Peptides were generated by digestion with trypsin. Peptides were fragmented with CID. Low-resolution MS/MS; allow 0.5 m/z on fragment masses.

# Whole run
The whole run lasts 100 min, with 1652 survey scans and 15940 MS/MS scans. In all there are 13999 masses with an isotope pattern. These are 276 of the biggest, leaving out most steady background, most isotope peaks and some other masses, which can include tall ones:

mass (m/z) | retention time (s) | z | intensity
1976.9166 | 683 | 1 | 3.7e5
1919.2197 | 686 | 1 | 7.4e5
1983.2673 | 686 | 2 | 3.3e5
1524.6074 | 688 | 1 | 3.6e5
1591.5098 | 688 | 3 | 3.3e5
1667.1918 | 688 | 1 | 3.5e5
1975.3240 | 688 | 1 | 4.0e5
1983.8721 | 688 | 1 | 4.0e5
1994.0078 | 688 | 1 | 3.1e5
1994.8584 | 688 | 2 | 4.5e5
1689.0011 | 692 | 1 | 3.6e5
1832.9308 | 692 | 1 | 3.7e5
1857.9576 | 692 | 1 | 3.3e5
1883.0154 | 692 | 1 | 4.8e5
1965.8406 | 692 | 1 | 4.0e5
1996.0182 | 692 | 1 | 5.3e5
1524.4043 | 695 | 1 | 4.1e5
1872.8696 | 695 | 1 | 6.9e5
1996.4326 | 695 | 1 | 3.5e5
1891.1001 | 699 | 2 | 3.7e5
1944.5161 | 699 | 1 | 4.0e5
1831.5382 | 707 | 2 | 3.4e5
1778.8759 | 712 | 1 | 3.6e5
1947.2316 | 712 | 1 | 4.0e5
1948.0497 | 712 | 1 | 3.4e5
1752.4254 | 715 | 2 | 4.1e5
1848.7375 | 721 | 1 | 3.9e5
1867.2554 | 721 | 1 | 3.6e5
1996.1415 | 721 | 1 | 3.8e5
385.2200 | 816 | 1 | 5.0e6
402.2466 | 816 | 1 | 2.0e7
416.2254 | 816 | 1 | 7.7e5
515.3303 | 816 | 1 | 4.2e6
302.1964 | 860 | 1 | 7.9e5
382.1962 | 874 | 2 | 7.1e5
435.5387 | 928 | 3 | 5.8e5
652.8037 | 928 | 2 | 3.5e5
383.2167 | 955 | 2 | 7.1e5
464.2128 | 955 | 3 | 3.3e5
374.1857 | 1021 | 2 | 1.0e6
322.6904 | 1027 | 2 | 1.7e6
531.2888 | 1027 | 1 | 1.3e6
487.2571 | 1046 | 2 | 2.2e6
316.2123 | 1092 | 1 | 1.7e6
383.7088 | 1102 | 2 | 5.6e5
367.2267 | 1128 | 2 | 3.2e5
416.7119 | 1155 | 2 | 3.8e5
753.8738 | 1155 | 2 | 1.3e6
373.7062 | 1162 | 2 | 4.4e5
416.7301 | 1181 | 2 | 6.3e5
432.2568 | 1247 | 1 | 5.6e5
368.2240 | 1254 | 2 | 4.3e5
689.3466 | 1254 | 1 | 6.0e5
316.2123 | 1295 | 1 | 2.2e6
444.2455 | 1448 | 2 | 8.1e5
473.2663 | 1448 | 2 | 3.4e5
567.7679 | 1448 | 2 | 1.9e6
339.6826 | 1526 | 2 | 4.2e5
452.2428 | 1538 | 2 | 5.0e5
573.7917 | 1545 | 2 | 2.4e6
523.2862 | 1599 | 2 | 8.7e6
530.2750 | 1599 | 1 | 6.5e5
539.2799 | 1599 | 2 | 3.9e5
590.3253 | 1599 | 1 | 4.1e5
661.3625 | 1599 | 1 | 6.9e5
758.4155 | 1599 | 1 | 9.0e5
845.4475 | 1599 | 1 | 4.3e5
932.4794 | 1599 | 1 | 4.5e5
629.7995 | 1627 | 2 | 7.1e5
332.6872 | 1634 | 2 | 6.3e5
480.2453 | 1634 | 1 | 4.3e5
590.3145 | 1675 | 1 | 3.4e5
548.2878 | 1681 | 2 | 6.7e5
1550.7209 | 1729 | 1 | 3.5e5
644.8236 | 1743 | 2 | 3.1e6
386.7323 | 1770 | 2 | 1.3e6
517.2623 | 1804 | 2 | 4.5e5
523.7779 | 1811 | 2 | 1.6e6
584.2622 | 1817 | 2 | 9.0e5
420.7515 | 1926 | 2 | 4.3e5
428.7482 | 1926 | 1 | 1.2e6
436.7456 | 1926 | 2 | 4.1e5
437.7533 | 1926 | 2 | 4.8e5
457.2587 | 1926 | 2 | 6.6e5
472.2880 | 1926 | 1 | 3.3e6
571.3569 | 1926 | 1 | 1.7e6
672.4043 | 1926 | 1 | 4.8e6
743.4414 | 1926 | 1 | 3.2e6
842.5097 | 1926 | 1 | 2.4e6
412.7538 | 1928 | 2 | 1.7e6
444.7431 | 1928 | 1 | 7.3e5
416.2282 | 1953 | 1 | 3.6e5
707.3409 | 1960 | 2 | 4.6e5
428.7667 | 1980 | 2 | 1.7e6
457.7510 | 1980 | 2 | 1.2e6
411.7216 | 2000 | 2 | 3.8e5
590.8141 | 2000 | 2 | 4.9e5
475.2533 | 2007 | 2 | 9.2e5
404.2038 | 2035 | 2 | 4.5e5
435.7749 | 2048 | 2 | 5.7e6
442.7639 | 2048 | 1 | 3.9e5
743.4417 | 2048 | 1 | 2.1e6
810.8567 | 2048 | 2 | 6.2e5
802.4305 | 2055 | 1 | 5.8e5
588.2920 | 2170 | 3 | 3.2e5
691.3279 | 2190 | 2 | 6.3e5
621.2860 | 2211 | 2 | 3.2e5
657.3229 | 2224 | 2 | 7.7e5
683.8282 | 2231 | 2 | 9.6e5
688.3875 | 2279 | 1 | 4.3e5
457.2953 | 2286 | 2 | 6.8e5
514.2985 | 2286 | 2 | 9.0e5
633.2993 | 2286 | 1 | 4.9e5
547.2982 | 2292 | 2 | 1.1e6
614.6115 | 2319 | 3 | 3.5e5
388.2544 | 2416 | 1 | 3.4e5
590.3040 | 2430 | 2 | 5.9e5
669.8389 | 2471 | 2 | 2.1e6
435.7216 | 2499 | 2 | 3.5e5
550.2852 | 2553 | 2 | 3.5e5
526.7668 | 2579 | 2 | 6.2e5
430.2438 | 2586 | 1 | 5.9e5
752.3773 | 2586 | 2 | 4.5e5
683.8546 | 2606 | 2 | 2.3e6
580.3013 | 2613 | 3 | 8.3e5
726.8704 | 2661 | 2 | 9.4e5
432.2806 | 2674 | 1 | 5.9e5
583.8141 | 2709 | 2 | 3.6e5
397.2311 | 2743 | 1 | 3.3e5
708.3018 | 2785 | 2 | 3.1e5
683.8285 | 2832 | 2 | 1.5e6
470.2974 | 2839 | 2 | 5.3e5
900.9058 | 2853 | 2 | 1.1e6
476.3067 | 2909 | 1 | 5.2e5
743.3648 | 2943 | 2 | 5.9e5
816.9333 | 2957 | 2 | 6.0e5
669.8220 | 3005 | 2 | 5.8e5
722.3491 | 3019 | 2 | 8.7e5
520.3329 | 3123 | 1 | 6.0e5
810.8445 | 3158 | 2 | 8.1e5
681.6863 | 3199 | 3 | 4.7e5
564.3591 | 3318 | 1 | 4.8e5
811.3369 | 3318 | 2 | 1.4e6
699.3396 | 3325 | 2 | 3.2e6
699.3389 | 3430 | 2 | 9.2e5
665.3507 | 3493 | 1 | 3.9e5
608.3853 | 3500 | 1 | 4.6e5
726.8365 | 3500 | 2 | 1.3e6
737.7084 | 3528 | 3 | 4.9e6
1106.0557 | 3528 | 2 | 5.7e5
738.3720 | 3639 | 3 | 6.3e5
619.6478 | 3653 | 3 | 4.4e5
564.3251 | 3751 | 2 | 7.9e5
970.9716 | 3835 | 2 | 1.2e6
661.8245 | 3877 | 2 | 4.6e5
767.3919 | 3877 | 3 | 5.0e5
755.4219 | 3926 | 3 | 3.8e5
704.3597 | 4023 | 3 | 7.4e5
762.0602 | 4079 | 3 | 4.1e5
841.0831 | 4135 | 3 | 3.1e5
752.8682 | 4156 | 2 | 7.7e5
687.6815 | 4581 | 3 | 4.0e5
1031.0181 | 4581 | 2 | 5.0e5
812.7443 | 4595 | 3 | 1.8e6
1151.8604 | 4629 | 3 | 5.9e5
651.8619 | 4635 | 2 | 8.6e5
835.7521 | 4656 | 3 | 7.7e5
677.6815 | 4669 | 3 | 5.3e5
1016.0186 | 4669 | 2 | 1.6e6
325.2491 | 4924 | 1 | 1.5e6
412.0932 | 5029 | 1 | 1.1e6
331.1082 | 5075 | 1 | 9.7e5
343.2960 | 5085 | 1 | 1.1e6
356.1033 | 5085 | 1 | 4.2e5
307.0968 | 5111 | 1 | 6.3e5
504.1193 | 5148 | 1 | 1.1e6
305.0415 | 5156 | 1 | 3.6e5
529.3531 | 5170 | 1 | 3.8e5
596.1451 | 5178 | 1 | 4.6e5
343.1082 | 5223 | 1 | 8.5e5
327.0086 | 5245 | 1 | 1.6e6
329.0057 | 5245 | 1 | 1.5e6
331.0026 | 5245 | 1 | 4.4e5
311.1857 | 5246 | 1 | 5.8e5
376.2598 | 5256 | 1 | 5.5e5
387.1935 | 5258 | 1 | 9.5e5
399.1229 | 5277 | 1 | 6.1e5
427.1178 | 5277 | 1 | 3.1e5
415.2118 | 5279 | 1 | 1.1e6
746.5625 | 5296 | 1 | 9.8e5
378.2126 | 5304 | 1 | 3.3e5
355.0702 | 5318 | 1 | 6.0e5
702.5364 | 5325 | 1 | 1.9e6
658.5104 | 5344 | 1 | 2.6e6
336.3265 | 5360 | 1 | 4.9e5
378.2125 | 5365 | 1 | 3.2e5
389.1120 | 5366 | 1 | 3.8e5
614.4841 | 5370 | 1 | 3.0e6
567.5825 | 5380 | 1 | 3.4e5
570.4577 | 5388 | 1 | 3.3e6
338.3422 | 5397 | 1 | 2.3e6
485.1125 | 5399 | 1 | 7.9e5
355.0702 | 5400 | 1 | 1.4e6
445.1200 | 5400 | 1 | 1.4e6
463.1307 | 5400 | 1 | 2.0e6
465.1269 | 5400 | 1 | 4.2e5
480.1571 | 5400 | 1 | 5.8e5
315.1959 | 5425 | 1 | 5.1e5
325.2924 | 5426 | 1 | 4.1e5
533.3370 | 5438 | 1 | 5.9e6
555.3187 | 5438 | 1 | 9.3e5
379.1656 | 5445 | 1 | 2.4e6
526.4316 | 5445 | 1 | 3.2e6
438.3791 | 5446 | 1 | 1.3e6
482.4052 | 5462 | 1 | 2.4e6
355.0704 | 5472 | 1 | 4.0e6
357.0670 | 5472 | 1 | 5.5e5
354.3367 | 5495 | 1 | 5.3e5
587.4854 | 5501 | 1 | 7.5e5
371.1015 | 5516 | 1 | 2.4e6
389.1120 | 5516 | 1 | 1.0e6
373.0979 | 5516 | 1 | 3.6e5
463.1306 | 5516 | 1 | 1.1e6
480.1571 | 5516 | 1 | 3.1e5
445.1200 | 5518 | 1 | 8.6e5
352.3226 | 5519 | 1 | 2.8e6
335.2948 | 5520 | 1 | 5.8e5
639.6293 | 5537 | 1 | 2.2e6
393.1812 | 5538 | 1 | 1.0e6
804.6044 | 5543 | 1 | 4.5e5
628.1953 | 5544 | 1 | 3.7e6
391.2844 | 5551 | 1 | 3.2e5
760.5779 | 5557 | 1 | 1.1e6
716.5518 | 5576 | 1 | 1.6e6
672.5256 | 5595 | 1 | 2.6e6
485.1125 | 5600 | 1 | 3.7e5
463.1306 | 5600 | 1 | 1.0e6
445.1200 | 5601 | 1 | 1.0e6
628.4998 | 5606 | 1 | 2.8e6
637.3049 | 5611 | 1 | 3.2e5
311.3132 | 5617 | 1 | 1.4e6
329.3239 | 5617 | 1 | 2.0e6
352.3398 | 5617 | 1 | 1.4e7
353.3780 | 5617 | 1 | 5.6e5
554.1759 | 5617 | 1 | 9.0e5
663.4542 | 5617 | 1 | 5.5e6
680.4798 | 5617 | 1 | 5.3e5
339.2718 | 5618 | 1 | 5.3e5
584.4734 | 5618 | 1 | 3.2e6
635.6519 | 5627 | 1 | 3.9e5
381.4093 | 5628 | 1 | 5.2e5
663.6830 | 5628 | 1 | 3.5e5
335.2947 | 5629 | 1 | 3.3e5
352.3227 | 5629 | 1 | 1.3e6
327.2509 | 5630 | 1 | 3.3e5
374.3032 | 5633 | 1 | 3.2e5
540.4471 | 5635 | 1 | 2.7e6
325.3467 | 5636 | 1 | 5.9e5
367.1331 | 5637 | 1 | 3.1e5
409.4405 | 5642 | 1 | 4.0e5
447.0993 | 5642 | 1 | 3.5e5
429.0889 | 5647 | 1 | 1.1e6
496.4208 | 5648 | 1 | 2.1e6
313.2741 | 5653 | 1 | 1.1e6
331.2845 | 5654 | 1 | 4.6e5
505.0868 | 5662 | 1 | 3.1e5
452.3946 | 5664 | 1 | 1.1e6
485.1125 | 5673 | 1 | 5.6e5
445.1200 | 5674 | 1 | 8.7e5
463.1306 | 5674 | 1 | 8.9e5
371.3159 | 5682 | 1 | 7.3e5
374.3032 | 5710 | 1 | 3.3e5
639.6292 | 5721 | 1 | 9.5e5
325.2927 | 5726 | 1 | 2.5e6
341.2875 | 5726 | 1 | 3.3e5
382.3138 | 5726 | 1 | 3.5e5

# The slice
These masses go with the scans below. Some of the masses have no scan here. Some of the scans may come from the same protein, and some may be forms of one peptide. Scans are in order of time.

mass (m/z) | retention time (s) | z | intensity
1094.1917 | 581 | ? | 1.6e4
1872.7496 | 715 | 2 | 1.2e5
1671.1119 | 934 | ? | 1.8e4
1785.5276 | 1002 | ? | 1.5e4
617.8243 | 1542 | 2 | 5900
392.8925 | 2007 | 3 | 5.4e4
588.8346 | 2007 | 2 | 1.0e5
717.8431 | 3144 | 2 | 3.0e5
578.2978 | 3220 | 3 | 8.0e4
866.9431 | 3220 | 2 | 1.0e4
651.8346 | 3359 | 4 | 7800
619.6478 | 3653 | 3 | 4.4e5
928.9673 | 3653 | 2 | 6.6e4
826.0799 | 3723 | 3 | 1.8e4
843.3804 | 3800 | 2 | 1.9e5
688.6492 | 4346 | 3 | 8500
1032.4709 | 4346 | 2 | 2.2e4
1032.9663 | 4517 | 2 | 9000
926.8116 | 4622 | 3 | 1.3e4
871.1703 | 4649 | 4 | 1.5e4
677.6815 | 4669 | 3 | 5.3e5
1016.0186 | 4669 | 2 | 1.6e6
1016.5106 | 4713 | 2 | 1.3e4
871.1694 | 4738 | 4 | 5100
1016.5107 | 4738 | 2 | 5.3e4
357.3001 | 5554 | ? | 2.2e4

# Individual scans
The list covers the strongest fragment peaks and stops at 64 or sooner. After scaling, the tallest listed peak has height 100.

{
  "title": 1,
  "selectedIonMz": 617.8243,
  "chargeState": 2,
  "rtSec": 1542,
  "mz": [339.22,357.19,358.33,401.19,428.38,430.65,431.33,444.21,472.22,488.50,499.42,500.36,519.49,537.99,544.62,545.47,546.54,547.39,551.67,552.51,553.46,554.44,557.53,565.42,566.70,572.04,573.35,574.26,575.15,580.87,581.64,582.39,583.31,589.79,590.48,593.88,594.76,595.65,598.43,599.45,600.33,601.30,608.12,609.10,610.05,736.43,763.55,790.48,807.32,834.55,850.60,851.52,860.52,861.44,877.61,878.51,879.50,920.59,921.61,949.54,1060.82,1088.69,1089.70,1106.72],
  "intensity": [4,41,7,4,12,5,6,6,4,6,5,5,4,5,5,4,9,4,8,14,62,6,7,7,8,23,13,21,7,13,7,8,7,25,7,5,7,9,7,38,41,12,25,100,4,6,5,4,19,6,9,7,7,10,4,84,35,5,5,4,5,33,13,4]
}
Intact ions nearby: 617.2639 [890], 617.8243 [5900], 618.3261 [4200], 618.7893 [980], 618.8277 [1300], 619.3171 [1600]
Peptide candidates:
1) ERDATYAAPLK: 99%
Source protein: DNA-directed RNA polymerase subunit beta (rpoB, A0A1M5ZRY5, Butyrivibrio fibrisolvens)
Assignments: y3-18 339.22; y3 357.19; y3+i 358.33; b3 401.19; y4 428.38; a4 444.21; b4 472.22; y5 499.42; y10(2+) 553.46; b5 573.35; parent-18(2+) 609.10; b6 736.43; y7 763.55; b7-17 790.48; b7 807.32; y8 834.55; b8-18 860.52; b8-17 861.44; b8 878.51; b8+i 879.50; y9 949.54; b10 1088.69; b10+i 1089.70

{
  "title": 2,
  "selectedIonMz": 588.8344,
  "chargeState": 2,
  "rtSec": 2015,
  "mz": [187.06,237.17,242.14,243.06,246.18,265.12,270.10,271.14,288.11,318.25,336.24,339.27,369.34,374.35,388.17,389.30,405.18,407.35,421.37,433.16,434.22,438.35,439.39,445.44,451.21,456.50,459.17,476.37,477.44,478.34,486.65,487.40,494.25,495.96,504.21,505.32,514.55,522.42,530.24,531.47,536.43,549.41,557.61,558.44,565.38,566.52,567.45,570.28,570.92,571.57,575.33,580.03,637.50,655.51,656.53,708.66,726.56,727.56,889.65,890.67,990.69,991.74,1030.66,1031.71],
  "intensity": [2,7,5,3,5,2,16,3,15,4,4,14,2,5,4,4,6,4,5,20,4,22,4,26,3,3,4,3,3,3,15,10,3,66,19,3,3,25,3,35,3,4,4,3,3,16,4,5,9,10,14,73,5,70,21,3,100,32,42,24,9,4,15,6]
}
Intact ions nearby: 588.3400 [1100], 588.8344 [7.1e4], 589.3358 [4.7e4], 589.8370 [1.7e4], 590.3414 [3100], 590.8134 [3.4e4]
Peptide candidates:
1) DATYAAPLKVK: 99%
Source protein: DNA-directed RNA polymerase subunit beta (rpoB, A0A1M5ZRY5, Butyrivibrio fibrisolvens)
Assignments: b2 187.06; y2 246.18; b3-18 270.10; b3 288.11; y3 374.35; b4-18 433.16; y8(2+) 445.44; b4 451.21; y4 487.40; a5 494.25; y9(2+) 495.96; b5-18 504.21; b5-18+i 505.32; b5 or y10-18(2+) 522.42; y10(2+) 531.47; a6 565.38; y5-18 566.52; b6-18 575.33; parent-18(2+) 580.03; y6-18 637.50; y6 655.51; y6+i 656.53; y7 726.56; y7+i 727.56; y8 889.65; y8+i 890.67; y9 990.69; y9+i 991.74; b10 1030.66; b10+i 1031.71

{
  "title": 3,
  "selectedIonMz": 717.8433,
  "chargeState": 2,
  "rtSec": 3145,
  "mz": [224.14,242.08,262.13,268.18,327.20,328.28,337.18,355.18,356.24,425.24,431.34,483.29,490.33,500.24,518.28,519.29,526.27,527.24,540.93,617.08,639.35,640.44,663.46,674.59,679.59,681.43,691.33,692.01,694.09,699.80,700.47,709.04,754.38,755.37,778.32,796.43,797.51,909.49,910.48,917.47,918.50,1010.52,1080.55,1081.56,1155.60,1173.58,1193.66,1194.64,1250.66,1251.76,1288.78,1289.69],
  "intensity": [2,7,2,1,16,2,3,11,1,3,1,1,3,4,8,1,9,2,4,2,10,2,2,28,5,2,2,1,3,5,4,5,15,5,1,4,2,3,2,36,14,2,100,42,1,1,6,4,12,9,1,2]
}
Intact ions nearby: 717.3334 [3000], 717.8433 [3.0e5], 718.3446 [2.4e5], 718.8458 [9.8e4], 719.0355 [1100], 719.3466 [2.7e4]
Peptide candidates:
1) SPGIYYDITYDK: 99%
Source protein: DNA-directed RNA polymerase subunit beta (rpoB, A0A1M5ZRY5, Butyrivibrio fibrisolvens)
Assignments: b3-18 224.14; b3 242.08; y2 262.13; a4 327.20; b4-18 337.18; b4 355.18; b4+i 356.24; y3 425.24; a5 490.33; b5-18 500.24; b5 518.28; b5+i 519.29; y4 526.27; y4+i 527.24; y8(2+) 540.93; y5 639.35; y5+i 640.44; b6-18 663.46; y11(2+) 674.59; b6 681.43; parent-18(2+) 709.04; y6 754.38; y6+i 755.37; b7-18 778.32; b7 796.43; b7+i 797.51; b8 909.49; b8+i 910.48; y7 917.47; y7+i 918.50; b9 1010.52; y8 1080.55; y8+i 1081.56; b10-18 1155.60; b10 1173.58; y9 1193.66; y9+i 1194.64; y10 1250.66; y10+i 1251.76

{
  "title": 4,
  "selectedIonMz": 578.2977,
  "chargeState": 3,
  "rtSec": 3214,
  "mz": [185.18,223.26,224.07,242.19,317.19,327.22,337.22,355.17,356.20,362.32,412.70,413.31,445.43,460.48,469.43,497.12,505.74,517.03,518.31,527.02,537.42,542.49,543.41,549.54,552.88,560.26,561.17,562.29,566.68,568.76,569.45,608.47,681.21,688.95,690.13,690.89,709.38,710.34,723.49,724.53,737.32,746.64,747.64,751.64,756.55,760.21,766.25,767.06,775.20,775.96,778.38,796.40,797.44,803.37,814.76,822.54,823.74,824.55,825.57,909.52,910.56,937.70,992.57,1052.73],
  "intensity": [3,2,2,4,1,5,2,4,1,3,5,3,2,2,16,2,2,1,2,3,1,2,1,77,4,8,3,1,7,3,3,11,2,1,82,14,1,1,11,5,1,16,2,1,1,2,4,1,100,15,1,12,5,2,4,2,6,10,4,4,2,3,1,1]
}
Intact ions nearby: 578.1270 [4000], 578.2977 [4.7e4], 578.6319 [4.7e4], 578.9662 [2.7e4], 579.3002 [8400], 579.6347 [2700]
Against scan 3, this peptide measures about 298.20 Da heavier. Recurring here: that scan's b3, b4, b7 and b8. Moved by the same mass, divided by the ion's charge: that scan's y2 to 560.26 (y5 here), y3 to 723.49 (y6 here), y4 to 824.55 (y7 here), y5 to 937.70 (y8 here), y8(2+) to 690.13 (y11(2+) here).
Peptide candidates:
1) SPGIYYDITYDKLGK: 99%
Source protein: DNA-directed RNA polymerase subunit beta (rpoB, A0A1M5ZRY5, Butyrivibrio fibrisolvens)
Assignments: b2 185.18; b3 242.19; b4 355.17; b4+i 356.20; y6(2+) 362.32; y7(2+) 412.70; y8(2+) 469.43; y9(2+) 527.02; y5-18 542.49; y14(3+) 549.54; y5 560.26; y5+i 561.17; y10(2+) 608.47; y11(2+) 690.13; y6 723.49; y6+i 724.53; y12(2+) 746.64; y13(2+) 775.20; b7 796.40; b7+i 797.44; y14(2+) 823.74; y7 824.55; y7+i 825.57; b8 909.52; b8+i 910.56; y8 937.70

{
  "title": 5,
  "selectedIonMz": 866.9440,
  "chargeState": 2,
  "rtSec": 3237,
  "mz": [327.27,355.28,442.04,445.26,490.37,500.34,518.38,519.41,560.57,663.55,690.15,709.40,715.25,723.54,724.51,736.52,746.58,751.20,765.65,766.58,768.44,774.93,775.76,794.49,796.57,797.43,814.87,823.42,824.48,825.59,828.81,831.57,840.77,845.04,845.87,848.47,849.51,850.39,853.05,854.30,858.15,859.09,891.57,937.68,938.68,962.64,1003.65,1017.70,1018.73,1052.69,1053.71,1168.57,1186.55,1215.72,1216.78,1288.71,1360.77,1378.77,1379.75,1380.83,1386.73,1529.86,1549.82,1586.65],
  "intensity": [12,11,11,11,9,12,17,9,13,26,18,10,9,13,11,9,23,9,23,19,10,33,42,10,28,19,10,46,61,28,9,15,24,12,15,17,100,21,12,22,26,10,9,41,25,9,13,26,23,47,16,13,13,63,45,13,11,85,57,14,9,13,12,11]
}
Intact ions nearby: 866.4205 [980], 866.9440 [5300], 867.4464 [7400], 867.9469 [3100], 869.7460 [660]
The same neutral mass as scan 4, at another charge and at about the same time. Recurring here: that scan's y5, y6, y7, y8, y11(2+), y12(2+), y13(2+) and y14(2+).
Peptide candidates:
1) SPGIYYDITYDKLGK: 99%
Source protein: DNA-directed RNA polymerase subunit beta (rpoB, A0A1M5ZRY5, Butyrivibrio fibrisolvens)
Assignments: a4 327.27; b4 355.28; y4 445.26; a5 490.37; b5-18 500.34; b5 518.38; y5 560.57; y11(2+) 690.15; y6 723.54; y12(2+) 746.58; b13(2+) 765.65; a7 768.44; y13(2+) 774.93; b7 796.57; y14(2+) 823.42; y7 824.48; y7+i 825.59; parent-18(2+) 858.15; b8-18 891.57; y8 937.68; y8+i 938.68; y9 1052.69; y9+i 1053.71; y10 1215.72; y10+i 1216.78; b11 1288.71; y11-18 1360.77; y11 1378.77; y11+i 1379.75; b13 1529.86

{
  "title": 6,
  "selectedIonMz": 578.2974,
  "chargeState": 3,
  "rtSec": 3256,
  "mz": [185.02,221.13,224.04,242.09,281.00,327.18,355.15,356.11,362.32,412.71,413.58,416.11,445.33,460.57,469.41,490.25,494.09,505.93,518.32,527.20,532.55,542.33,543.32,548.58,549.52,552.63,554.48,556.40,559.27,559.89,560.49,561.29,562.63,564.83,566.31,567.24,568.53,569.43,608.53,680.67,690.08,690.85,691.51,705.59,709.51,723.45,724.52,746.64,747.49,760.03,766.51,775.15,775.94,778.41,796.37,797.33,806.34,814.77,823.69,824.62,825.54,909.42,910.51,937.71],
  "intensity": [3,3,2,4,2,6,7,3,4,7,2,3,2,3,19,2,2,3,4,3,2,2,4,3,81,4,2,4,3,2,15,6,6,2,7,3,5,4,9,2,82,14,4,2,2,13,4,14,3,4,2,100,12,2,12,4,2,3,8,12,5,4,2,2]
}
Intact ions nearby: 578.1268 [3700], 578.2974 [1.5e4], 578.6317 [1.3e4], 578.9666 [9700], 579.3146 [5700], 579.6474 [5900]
The same precursor as scan 4. Shared peaks include scan 4's y8, y8(2+), y10(2+), y11(2+), y12(2+), y13(2+), y14(2+) and y14(3+).
Peptide candidates:
1) SPGIYYDITYDKLGK: 99%
Source protein: DNA-directed RNA polymerase subunit beta (rpoB, A0A1M5ZRY5, Butyrivibrio fibrisolvens)
Assignments: b2 185.02; b3 242.09; b4 355.15; y7(2+) 412.71; y4 445.33; y8(2+) 469.41; b5 518.32; y5-18 542.33; y14(3+) 549.52; y5 560.49; y5+i 561.29; y10(2+) 608.53; y11(2+) 690.08; y6 723.45; y6+i 724.52; y12(2+) 746.64; y13(2+) 775.15; b7 796.37; b7+i 797.33; y14(2+) 823.69; y7 824.62; y7+i 825.54; b8 909.42; b8+i 910.51; y8 937.71

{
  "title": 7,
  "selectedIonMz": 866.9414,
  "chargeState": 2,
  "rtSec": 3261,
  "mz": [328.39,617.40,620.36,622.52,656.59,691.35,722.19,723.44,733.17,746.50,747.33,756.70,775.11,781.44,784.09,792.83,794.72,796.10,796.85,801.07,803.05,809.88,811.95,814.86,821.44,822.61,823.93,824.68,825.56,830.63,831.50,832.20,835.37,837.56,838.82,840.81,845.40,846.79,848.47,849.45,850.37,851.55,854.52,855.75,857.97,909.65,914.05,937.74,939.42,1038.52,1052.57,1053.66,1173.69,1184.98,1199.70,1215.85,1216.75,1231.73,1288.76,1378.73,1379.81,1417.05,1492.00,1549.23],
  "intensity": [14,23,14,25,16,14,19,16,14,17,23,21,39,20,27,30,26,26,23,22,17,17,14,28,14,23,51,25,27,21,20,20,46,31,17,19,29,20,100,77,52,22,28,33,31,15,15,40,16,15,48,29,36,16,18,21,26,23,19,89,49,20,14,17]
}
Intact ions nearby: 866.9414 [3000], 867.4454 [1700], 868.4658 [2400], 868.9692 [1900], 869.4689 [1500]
The same neutral mass as scan 6, at another charge and at about the same time. The peaks in common include that scan's b8, y6, y7, y8, y12(2+) and y13(2+).
Peptide candidates:
1) SPGIYYDITYDKLGK: 99%
Source protein: DNA-directed RNA polymerase subunit beta (rpoB, A0A1M5ZRY5, Butyrivibrio fibrisolvens)
Assignments: y6 723.44; y12(2+) 746.50; y13(2+) 775.11; y7 824.68; parent-18(2+) 857.97; b8 909.65; y8 937.74; y9 1052.57; y9+i 1053.66; b10 1173.69; y10 1215.85; b11 1288.76; y11 1378.73; y11+i 1379.81; y12 1492.00

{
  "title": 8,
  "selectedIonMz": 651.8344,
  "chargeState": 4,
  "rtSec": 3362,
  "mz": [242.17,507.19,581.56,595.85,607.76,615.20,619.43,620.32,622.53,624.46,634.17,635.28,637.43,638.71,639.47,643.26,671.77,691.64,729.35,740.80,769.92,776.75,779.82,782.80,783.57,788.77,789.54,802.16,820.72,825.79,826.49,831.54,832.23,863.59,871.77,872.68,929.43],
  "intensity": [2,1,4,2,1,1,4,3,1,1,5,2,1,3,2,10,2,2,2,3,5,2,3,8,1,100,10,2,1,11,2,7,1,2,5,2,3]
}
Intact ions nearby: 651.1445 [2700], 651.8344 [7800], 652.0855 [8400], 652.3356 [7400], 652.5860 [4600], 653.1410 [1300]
Peptide candidates:
1) LQGSFSKDPSTDYQSGLLELYKK: 90%
Source protein: DNA-directed RNA polymerase subunit beta (rpoB, A0A1M5ZRY5, Butyrivibrio fibrisolvens)
Assignments: y21-18(3+) or y21-17(3+) 782.80; y21(3+) 788.77; y15(2+) 871.77

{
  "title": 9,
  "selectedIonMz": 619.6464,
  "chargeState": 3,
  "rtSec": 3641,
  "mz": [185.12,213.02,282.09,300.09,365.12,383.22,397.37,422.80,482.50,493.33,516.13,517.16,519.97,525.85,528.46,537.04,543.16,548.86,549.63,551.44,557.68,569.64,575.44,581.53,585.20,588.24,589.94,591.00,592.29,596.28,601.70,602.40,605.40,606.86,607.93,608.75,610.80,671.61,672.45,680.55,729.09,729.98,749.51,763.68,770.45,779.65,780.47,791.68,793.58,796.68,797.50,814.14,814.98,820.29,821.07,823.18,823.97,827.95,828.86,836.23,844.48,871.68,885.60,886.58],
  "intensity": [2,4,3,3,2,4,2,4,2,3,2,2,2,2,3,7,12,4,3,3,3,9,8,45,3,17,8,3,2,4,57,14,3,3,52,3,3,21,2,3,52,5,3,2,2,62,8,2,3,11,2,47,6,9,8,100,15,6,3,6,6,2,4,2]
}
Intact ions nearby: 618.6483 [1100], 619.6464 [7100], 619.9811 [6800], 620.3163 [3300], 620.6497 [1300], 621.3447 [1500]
Peptide candidates:
1) DPSTDYQSGLLELYKK: 99%
Source protein: DNA-directed RNA polymerase subunit beta (rpoB, A0A1M5ZRY5, Butyrivibrio fibrisolvens)
Assignments: a2 185.12; b2 213.02; b3-18 282.09; b3 300.09; y8(2+) 482.50; b5 516.13; y9(2+) 525.85; y14-18(3+) 543.16; y4 551.44; y15(3+) 581.53; y10(2+) 589.94; y11(2+) 671.61; y12(2+) 729.09; y13(2+) 779.65; y6 793.58; y14-18(2+) 814.14; y14(2+) 823.18

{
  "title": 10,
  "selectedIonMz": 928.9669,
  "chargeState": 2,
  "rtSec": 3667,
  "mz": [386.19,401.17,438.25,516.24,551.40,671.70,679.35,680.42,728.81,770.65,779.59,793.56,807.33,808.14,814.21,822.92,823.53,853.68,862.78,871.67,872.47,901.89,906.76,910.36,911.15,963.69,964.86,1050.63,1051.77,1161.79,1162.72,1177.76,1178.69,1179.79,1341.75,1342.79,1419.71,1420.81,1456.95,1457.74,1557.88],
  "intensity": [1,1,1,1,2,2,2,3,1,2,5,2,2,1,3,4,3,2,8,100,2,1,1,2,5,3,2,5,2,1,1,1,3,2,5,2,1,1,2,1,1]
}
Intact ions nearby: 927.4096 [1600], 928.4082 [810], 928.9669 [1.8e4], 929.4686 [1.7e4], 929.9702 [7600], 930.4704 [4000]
The same neutral mass as scan 9, in a different charge state and at about the same time. Shared peaks include scan 9's b5, y4, y6, y13(2+) and y14(2+).
Peptide candidates:
1) DPSTDYQSGLLELYKK: 99%
Source protein: DNA-directed RNA polymerase subunit beta (rpoB, A0A1M5ZRY5, Butyrivibrio fibrisolvens)
Assignments: b4 401.17; y3 438.25; b5 516.24; y4 551.40; b6 679.35; y5 680.42; y13-18(2+) 770.65; y13(2+) 779.59; y6 793.56; b7 807.33; b7+i 808.14; y14(2+) 822.92; y15(2+) 871.67; y8 963.69; y8+i 964.86; y9 1050.63; y9+i 1051.77; y10 1178.69; y10+i 1179.79; y11 1341.75; y11+i 1342.79; b13 1419.71; b13+i 1420.81

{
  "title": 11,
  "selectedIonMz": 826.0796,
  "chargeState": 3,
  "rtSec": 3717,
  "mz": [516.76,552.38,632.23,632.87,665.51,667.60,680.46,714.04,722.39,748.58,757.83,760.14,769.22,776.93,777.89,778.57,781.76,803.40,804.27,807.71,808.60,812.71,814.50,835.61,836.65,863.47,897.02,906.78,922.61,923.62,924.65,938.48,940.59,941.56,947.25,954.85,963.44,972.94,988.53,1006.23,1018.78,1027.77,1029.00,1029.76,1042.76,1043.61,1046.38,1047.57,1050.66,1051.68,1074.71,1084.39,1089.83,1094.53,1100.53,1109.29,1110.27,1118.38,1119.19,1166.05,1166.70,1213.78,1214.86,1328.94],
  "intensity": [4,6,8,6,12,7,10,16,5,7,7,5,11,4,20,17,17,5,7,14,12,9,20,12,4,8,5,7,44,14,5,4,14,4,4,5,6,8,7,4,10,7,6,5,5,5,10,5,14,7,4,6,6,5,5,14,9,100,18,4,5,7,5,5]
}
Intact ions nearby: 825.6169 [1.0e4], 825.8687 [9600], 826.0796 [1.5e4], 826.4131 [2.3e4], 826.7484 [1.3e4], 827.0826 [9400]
Peptide candidates:
1) LQGSFSKDPSTDYQSGLLELYK: 99%
Source protein: DNA-directed RNA polymerase subunit beta (rpoB, A0A1M5ZRY5, Butyrivibrio fibrisolvens)
Assignments: y4 552.38; b12(2+) 632.23; y5 665.51; b13(2+) 714.04; b7 748.58; b14(2+) 777.89; y6 778.57; y14(2+) 807.71; y7 835.61; y7+i 836.65; b8 863.47; y8 922.61; y8+i 923.62; b19-18(2+) 1018.78; y18(2+) 1046.38; y9 1050.66; y9+i 1051.68; y19(2+) 1089.83; y20-18(2+) 1109.29; y20(2+) 1118.38; y10 1213.78; y10+i 1214.86

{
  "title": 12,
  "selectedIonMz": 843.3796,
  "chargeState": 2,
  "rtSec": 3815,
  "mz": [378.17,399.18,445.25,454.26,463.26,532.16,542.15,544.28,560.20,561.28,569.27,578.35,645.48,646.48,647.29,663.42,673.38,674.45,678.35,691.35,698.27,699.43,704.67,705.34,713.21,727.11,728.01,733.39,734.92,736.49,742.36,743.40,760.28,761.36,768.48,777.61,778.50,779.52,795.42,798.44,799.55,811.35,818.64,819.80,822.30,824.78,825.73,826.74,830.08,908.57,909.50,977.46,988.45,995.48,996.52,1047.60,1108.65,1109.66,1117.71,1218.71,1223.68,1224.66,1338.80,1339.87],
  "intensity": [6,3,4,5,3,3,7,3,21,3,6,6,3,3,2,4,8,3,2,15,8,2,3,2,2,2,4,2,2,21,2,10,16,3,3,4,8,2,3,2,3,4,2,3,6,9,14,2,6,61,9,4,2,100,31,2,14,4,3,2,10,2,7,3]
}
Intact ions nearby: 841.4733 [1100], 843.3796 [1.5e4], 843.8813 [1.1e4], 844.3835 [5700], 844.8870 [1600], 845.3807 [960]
Peptide candidates:
1) EAFDDISPIEDYSGK: 99%
Source protein: DNA-directed RNA polymerase subunit beta (rpoB, A0A1M5ZRY5, Butyrivibrio fibrisolvens)
Assignments: b4-18 445.25; y4 454.26; b4 463.26; b5-18 560.20; b5-18+i 561.28; y5 569.27; b5 578.35; a6 663.42; b6-18 673.38; b6-18+i 674.45; b6 691.35; y6 698.27; y6+i 699.43; y13(2+) 743.40; b7-18 760.28; b7-18+i 761.36; b7 778.50; b7+i 779.52; y7 811.35; y8 908.57; y8+i 909.50; y9-18 977.46; b9 988.45; y9 995.48; y9+i 996.52; y10 1108.65; y10+i 1109.66; b10 1117.71; y11 1223.68; y11+i 1224.66; y12 1338.80; y12+i 1339.87

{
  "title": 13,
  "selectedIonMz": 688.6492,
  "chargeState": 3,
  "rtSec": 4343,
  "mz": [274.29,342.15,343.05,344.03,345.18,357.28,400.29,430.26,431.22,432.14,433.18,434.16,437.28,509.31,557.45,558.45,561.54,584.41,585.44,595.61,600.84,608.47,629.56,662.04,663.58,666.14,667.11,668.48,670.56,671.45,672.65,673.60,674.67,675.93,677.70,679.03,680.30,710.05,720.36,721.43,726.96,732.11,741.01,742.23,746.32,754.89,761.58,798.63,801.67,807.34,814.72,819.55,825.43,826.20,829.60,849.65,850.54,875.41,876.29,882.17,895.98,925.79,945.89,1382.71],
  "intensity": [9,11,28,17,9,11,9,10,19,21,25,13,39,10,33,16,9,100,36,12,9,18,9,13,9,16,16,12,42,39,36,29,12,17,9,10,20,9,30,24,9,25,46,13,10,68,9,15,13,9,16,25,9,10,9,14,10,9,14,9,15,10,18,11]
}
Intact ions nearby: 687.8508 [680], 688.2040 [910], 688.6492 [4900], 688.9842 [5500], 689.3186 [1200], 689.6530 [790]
Peptide candidates:
1) GAWLEYETDSNDVFYVR: 99%
Source protein: DNA-directed RNA polymerase subunit beta (rpoB, A0A1M5ZRY5, Butyrivibrio fibrisolvens)
Assignments: y2 274.29; y3 437.28; b5 557.45; b5+i 558.45; y4 584.41; y4+i 585.44; y10(2+) 608.47; b6 720.36; b13(2+) 741.01; y6 798.63; b14(2+) 814.72; y14(2+) 875.41; b15(2+) 895.98; b16(2+) 945.89

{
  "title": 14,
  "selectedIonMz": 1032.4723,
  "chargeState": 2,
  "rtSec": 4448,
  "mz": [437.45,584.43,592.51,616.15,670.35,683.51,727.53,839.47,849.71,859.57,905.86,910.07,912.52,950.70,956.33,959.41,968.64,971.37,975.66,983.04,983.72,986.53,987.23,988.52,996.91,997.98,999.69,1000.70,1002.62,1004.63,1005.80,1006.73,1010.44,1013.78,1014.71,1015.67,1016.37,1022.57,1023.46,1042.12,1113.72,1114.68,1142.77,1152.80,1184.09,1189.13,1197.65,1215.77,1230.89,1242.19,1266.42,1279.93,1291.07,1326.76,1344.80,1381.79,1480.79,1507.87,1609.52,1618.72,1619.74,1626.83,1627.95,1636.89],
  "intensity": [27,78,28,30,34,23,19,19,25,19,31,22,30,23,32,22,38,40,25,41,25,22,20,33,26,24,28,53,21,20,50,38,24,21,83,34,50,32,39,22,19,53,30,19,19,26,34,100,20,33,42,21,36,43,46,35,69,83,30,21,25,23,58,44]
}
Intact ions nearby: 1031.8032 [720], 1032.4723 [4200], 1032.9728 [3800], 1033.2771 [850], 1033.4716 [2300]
Peptide candidates:
1) GAWLEYETDSNDVFYVR: 99%
Source protein: DNA-directed RNA polymerase subunit beta (rpoB, A0A1M5ZRY5, Butyrivibrio fibrisolvens)
Assignments: y3 437.45; y4 584.43; y5 683.51; b7 849.71; y7 912.52; b8 950.70; y15(2+) 968.64; y8 999.69; parent-18(2+) 1023.46; y9 1114.68; b10 1152.80; y10 1215.77; y11 1344.80; b12 1381.79; b13 1480.79; y12 1507.87; b14 1627.95; y13 1636.89

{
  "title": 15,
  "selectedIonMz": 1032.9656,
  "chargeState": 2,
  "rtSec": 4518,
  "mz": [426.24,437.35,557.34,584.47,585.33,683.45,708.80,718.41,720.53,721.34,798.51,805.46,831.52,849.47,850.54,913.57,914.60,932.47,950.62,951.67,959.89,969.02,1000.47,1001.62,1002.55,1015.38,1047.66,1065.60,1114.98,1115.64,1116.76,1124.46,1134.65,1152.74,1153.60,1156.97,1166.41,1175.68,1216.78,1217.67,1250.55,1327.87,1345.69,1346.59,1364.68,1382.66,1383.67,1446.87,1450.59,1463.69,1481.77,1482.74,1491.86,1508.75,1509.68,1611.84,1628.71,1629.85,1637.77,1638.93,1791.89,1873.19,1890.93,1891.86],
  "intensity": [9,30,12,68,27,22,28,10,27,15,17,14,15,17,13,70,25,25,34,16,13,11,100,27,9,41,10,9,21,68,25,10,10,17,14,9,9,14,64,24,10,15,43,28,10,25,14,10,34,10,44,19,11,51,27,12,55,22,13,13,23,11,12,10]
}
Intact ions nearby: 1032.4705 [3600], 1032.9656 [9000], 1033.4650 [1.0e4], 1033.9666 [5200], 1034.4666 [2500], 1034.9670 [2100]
Compared with scan 14, this peptide measures about 0.99 Da heavier. Recurring here: scan 14's b7, b8, b10, y3, y4, y5 and y15(2+).
Peptide candidates:
1) GAWLEYETDSN(deam)DVFYVR: 99%
Source protein: DNA-directed RNA polymerase subunit beta (rpoB, A0A1M5ZRY5, Butyrivibrio fibrisolvens)
Assignments: y3 437.35; b5 557.34; y4 584.47; y4+i 585.33; y5 683.45; b6 720.53; b6+i 721.34; y6 798.51; b7-18 831.52; b7 849.47; y7 913.57; y7+i 914.60; b8-18 932.47; b8 950.62; b8+i 951.67; y15(2+) 969.02; y8 1000.47; y8+i 1001.62; b9-18 1047.66; b9 1065.60; y9 1115.64; y9+i 1116.76; b10-18 1134.65; b10 1152.74; b10+i 1153.60; y10 1216.78; y10+i 1217.67; b11-17 1250.55; y11 1345.69; y11+i 1346.59; b12-18 1364.68; b12 1382.66; b12+i 1383.67; b13-18 1463.69; b13 1481.77; b13+i 1482.74; y12 1508.75; y12+i 1509.68; b14-17 1611.84; b14 1628.71; b14+i 1629.85; y13 1637.77; y13+i 1638.93; b15 1791.89; b16 1890.93; b16+i 1891.86

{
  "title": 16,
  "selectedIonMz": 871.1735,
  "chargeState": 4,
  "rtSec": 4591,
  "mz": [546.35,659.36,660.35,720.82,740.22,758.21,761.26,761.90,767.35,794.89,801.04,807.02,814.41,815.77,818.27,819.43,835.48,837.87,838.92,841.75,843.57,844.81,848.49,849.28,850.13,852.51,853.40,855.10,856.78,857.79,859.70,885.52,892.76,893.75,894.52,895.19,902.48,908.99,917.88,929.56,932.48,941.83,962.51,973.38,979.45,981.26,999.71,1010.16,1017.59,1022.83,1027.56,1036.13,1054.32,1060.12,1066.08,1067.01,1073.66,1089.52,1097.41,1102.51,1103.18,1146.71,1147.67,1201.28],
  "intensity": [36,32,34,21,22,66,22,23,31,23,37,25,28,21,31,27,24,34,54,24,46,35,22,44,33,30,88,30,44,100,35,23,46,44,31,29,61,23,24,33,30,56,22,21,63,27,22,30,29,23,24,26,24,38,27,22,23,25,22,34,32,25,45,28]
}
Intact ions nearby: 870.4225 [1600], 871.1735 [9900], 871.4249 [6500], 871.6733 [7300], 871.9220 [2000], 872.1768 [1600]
Peptide candidates:
1) EKDEITEHEIFMGDLPLM(ox)TATGTFVINGAER selected as M+1: 65%
2) EKDEITEHEIFM(ox)GDLPLMTATGTFVINGAER selected as M+1: 15%
3) other: 20%
Source protein: DNA-directed RNA polymerase subunit beta (rpoB, A0A1M5ZRY5, Butyrivibrio fibrisolvens), if the peptide is right
Assignments, assuming the first: y5 546.35; y6 659.36; y7 758.21; b21(3+) 807.02; b14(2+) 837.87; b23(3+) 859.70; b15-18(2+) 885.52; b26(3+) 979.45; b17(2+) 999.71; b29(3+) 1060.12; b30(3+) 1103.18

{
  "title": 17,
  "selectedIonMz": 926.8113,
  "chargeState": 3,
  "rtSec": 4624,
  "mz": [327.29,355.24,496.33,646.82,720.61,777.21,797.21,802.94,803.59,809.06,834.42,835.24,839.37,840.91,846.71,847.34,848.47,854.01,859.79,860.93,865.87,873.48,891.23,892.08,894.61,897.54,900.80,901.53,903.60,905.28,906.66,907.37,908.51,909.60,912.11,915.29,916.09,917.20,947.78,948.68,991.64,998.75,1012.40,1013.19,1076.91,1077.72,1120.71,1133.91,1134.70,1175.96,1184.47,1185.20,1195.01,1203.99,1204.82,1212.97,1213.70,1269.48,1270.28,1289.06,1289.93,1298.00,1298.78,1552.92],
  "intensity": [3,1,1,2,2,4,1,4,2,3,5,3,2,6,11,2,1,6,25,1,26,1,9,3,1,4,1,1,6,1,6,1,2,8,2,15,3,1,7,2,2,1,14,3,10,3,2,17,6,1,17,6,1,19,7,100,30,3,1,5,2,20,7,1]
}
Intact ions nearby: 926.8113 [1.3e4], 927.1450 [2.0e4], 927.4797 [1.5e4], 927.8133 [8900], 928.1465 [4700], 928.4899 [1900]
Peptide candidates:
1) ALGIGTNEEIIDLFGDEPKLQGSFSK: 99%
Source protein: DNA-directed RNA polymerase subunit beta (rpoB, A0A1M5ZRY5, Butyrivibrio fibrisolvens)
Assignments: y14(2+) 777.21; y22(3+) 809.06; y15(2+) 834.42; y23(3+) 846.71; y24-18(3+) or y24-17(3+) 859.79; y24(3+) 865.87; y16(2+) 891.23; y17(2+) 947.78; y9 991.64; y18(2+) 1012.40; y19(2+) 1076.91; y20(2+) 1133.91; y21(2+) 1184.47; y22-18(2+) or y22-17(2+) 1203.99; y22(2+) 1212.97; y23(2+) 1269.48; y24(2+) 1298.00

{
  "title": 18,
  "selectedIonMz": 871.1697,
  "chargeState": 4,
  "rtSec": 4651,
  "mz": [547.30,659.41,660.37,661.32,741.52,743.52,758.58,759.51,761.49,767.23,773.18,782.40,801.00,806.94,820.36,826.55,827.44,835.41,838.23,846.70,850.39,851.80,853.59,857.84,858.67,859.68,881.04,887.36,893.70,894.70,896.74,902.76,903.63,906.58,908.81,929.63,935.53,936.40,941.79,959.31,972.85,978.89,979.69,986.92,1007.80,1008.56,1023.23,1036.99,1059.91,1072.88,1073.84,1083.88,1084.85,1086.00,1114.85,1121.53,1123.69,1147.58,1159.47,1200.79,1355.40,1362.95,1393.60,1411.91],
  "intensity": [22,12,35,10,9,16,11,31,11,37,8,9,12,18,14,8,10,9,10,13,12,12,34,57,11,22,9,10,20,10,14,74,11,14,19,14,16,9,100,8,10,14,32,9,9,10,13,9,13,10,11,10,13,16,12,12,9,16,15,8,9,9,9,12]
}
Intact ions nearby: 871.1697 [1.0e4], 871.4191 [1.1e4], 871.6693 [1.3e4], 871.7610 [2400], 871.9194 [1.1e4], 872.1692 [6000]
Peptide candidates:
1) EKDEITEHEIFM(ox)GDLPLMTATGTFVIN(deam)GAER: 50%
2) EKDEITEHEIFMGDLPLM(ox)TATGTFVIN(deam)GAER: 35%
3) other: 15%
Source protein: DNA-directed RNA polymerase subunit beta (rpoB, A0A1M5ZRY5, Butyrivibrio fibrisolvens)
Assignments, assuming the first: y5 547.30; y6 660.37; y6+i 661.32; y7 759.51; b7-18 827.44; y17(2+) 896.74; b15(2+) 902.76; y8 906.58; b25(3+) 941.79; b17(2+) or y9 1007.80; b19(2+) 1123.69; b20(2+) 1159.47; b21-18(2+) 1200.79; b25(2+) 1411.91

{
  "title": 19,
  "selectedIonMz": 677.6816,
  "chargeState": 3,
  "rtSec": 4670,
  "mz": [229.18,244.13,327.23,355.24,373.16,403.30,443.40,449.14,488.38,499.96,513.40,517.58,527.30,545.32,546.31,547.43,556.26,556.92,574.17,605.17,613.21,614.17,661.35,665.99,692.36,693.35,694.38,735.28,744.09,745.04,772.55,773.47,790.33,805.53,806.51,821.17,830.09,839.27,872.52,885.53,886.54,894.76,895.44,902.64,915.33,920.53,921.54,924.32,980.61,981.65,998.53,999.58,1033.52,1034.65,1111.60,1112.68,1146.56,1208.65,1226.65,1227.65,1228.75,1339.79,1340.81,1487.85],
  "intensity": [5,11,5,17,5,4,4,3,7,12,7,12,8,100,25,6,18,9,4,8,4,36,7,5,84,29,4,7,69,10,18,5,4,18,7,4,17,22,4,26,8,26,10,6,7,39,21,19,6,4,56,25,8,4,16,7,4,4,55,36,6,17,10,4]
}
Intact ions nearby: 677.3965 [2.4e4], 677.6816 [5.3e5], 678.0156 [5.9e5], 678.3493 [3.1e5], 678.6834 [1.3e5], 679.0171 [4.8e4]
Relative to scan 17, the neutral mass is about 747.39 Da lighter. Shifted by that mass, divided by the ion's charge: that scan's y9 to 244.13 (y2 here), y14(2+) to 403.30 (y7(2+) here), y16(2+) to 517.58 (y9(2+) here), y22(2+) to 839.27 (y15(2+) here), y23(2+) to 895.44 (y16(2+) here).
Peptide candidates:
1) ALGIGTNEEIIDLFGDEPK: 99%
Source protein: DNA-directed RNA polymerase subunit beta (rpoB, A0A1M5ZRY5, Butyrivibrio fibrisolvens)
Assignments: y2 244.13; b4 355.24; y3 373.16; y7(2+) 403.30; b9(2+) 443.40; y4 488.38; b10(2+) 499.96; b6 513.40; y9(2+) 517.58; y5-18 527.30; y5 545.32; y5+i 546.31; b11(2+) 556.26; b12(2+) 614.17; b13-18(2+) 661.35; y6 692.36; y6+i 693.35; b14(2+) 744.09; b15(2+) 772.55; y7 805.53; y7+i 806.51; b16-18(2+) 821.17; b16(2+) or y15-18(2+) 830.09; y15(2+) 839.27; b9 or b17-18(2+) 885.53; b17(2+) 894.76; y16(2+) 895.44; y8 920.53; y8+i 921.54; y17(2+) 924.32; b10 998.53; b10+i 999.58; y9 1033.52; y9+i 1034.65; b11 1111.60; b11+i 1112.68; y10 1146.56; b12-18 1208.65; b12 1226.65; b12+i 1227.65; b13 1339.79; b13+i 1340.81

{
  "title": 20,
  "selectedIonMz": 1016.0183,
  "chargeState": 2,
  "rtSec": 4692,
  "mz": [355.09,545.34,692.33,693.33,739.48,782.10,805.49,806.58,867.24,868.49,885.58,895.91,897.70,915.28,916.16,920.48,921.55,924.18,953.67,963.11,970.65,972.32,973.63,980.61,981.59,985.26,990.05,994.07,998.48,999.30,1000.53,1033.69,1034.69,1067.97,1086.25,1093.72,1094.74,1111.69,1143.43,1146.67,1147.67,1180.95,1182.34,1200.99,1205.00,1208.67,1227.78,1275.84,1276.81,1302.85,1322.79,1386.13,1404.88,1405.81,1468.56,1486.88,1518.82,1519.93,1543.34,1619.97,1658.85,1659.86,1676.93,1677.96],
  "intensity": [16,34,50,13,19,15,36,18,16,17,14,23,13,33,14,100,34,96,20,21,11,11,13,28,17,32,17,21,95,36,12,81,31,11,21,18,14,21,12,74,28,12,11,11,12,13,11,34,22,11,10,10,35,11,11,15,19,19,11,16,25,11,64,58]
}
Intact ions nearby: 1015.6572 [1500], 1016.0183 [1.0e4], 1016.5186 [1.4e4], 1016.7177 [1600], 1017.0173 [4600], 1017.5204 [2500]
The same neutral mass as scan 19, in a different charge state and at about the same time. Shared peaks include scan 19's b11, y5, y6, y7, y8, y9, y10 and y17(2+).
Peptide candidates:
1) ALGIGTNEEIIDLFGDEPK: 99%
Source protein: DNA-directed RNA polymerase subunit beta (rpoB, A0A1M5ZRY5, Butyrivibrio fibrisolvens)
Assignments: b4 or y3-18 355.09; y5 545.34; y6 692.33; y6+i 693.33; b8-17 739.48; y7 805.49; y7+i 806.58; b9-17 868.49; b9 885.58; y8 920.48; y8+i 921.55; y17(2+) 924.18; b10-18 or y18(2+) 980.61; b10 998.48; b10+i 999.30; y9 1033.69; y9+i 1034.69; b11-18 1093.72; b11-18+i 1094.74; b11 1111.69; y10 1146.67; y10+i 1147.67; b12-18 1208.67; y11 1275.84; y11+i 1276.81; b13-17 1322.79; y12 1404.88; y12+i 1405.81; b14 1486.88; y13 1518.82; y13+i 1519.93; y14 1619.97; b16 1658.85; b16+i 1659.86; y15 1676.93; y15+i 1677.96

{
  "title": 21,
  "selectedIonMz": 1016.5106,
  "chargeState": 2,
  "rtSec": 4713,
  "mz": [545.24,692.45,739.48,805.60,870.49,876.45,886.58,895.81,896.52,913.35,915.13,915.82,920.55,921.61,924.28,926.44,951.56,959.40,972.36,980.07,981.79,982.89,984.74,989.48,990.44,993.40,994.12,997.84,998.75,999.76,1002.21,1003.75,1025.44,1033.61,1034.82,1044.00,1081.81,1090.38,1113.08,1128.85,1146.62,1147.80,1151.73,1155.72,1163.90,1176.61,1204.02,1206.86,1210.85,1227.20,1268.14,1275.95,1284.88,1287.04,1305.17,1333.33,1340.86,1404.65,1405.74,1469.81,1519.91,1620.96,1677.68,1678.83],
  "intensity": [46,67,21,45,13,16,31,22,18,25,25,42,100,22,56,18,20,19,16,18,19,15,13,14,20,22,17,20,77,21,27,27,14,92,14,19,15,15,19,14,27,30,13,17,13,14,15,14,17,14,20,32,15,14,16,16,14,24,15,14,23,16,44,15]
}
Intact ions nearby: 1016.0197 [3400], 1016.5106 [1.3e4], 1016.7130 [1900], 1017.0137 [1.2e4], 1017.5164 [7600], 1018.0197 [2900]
Against scan 19, this peptide measures about 0.98 Da heavier. Shared peaks include that scan's y5, y6, y7, y8, y9 and y10.
Peptide candidates:
1) ALGIGTN(deam)EEIIDLFGDEPK: 95%
Source protein: DNA-directed RNA polymerase subunit beta (rpoB, A0A1M5ZRY5, Butyrivibrio fibrisolvens)
Assignments: y5 545.24; y6 692.45; b8-18 739.48; y7 805.60; b9 886.58; y8 920.55; y8+i 921.61; y9 1033.61; y10 1146.62; y11 1275.95; b13 1340.86; y12 1404.65; y12+i 1405.74; b14-18 1469.81; y13 1519.91; y14 1620.96; y15 1677.68; y15+i 1678.83

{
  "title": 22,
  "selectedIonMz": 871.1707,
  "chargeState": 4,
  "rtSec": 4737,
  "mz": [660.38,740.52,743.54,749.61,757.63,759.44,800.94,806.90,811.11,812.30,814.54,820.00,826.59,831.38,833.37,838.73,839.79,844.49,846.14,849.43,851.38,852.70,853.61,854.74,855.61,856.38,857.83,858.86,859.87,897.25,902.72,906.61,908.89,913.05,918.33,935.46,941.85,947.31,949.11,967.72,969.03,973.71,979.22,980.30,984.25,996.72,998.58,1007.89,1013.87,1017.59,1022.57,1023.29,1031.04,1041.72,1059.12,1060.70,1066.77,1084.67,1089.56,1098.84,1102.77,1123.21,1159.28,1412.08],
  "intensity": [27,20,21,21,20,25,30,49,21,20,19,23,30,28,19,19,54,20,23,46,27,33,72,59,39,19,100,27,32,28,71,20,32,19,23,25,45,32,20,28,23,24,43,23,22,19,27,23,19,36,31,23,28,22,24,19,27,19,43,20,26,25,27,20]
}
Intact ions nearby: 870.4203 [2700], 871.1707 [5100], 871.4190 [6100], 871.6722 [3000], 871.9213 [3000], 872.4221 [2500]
Peptide candidates:
1) EKDEITEHEIFM(ox)GDLPLMTATGTFVIN(deam)GAER: 45%
2) other: 55%
Source protein: DNA-directed RNA polymerase subunit beta (rpoB, A0A1M5ZRY5, Butyrivibrio fibrisolvens), if the peptide is right
Assignments: y6 660.38; y7 759.44; b21(3+) 806.90; y16(2+) 839.79; b14(2+) 846.14; b15(2+) 902.72; y8 906.61; b26(3+) 979.22; b17-18(2+) 998.58; b27(3+) 1017.59; b20(2+) 1159.28

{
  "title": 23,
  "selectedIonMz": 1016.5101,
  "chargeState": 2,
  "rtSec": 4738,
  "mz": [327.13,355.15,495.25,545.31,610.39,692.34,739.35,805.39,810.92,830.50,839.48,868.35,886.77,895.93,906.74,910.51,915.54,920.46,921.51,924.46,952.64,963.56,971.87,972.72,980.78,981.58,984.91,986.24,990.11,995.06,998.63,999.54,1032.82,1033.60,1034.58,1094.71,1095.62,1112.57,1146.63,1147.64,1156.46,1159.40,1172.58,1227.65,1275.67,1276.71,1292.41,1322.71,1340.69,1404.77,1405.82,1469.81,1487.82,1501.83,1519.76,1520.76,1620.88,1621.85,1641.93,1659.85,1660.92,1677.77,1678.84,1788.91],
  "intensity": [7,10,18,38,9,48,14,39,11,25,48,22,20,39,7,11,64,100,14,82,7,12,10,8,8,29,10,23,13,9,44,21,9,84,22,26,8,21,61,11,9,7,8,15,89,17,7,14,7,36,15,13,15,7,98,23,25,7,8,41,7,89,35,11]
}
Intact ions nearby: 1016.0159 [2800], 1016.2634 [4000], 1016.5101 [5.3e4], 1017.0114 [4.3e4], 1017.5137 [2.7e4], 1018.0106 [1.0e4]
The same precursor as scan 21 and at about the same time. Shared peaks include that scan's y8, y9, y10, y11, y12, y13, y14 and y15.
Peptide candidates:
1) ALGIGTN(deam)EEIIDLFGDEPK: 98%
Source protein: DNA-directed RNA polymerase subunit beta (rpoB, A0A1M5ZRY5, Butyrivibrio fibrisolvens)
Assignments: a4 327.13; b4 or y3-18 355.15; b6-18 495.25; y5 545.31; b7-18 610.39; y6 692.34; b8-18 739.35; y7 805.39; y14(2+) 810.92; y15(2+) 839.48; b9-18 868.35; y16(2+) 895.93; y8 920.46; y8+i 921.51; y17(2+) 924.46; b10 999.54; y9 1033.60; y9+i 1034.58; b11 1112.57; y10 1146.63; y10+i 1147.64; b12 1227.65; y11 1275.67; y11+i 1276.71; b13-18 1322.71; b13 1340.69; y12 1404.77; y12+i 1405.82; b14-18 1469.81; b14 1487.82; y13-18 1501.83; y13 1519.76; y13+i 1520.76; y14 1620.88; y14+i 1621.85; b16-18 1641.93; b16 1659.85; b16+i 1660.92; y15 1677.77; y15+i 1678.84; b17 1788.91

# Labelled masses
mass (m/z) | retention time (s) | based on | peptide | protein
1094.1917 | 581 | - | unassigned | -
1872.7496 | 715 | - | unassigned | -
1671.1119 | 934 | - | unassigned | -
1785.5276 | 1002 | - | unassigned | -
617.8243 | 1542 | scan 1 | ERDATYAAPLK | rpoB
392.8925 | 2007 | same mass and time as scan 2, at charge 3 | DATYAAPLKVK | rpoB
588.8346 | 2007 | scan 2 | DATYAAPLKVK | rpoB
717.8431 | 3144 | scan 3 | SPGIYYDITYDK | rpoB
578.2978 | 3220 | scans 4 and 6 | SPGIYYDITYDKLGK | rpoB
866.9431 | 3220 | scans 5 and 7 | SPGIYYDITYDKLGK | rpoB
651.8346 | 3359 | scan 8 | LQGSFSKDPSTDYQSGLLELYKK | rpoB
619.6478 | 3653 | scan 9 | DPSTDYQSGLLELYKK | rpoB
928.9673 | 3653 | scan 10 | DPSTDYQSGLLELYKK | rpoB
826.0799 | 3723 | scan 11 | LQGSFSKDPSTDYQSGLLELYK | rpoB
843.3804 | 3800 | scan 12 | EAFDDISPIEDYSGK | rpoB
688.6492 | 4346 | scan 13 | GAWLEYETDSNDVFYVR | rpoB
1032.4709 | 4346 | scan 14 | GAWLEYETDSNDVFYVR | rpoB
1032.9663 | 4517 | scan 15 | GAWLEYETDSN(deam)DVFYVR | rpoB
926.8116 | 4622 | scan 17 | ALGIGTNEEIIDLFGDEPKLQGSFSK | rpoB
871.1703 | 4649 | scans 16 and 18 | EKDEITEHEIFMGDLPLM(ox)TATGTFVINGAER selected as M+1 (uncertain) | rpoB, if the peptide is right
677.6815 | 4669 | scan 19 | ALGIGTNEEIIDLFGDEPK | rpoB
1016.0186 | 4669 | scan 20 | ALGIGTNEEIIDLFGDEPK | rpoB
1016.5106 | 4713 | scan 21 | ALGIGTN(deam)EEIIDLFGDEPK | rpoB
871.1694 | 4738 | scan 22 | EKDEITEHEIFM(ox)GDLPLMTATGTFVIN(deam)GAER (only a guess) | rpoB, if the peptide is right
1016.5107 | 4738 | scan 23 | ALGIGTN(deam)EEIIDLFGDEPK | rpoB
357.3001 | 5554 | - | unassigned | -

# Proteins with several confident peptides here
- Scans 1, 2, 3, 4, 5, 6, 7, 8, 9, 10, 11, 12, 13, 14, 15, 17, 18, 19, 20, 21 and 23: 12 peptides of DNA-directed RNA polymerase subunit beta (rpoB, A0A1M5ZRY5, Butyrivibrio fibrisolvens). These scans cover residues 49-63, 87-99, 106-136, 145-159, 171-187 and 202-243 of its 1289 residues. Scans 16 and 22 may belong here too.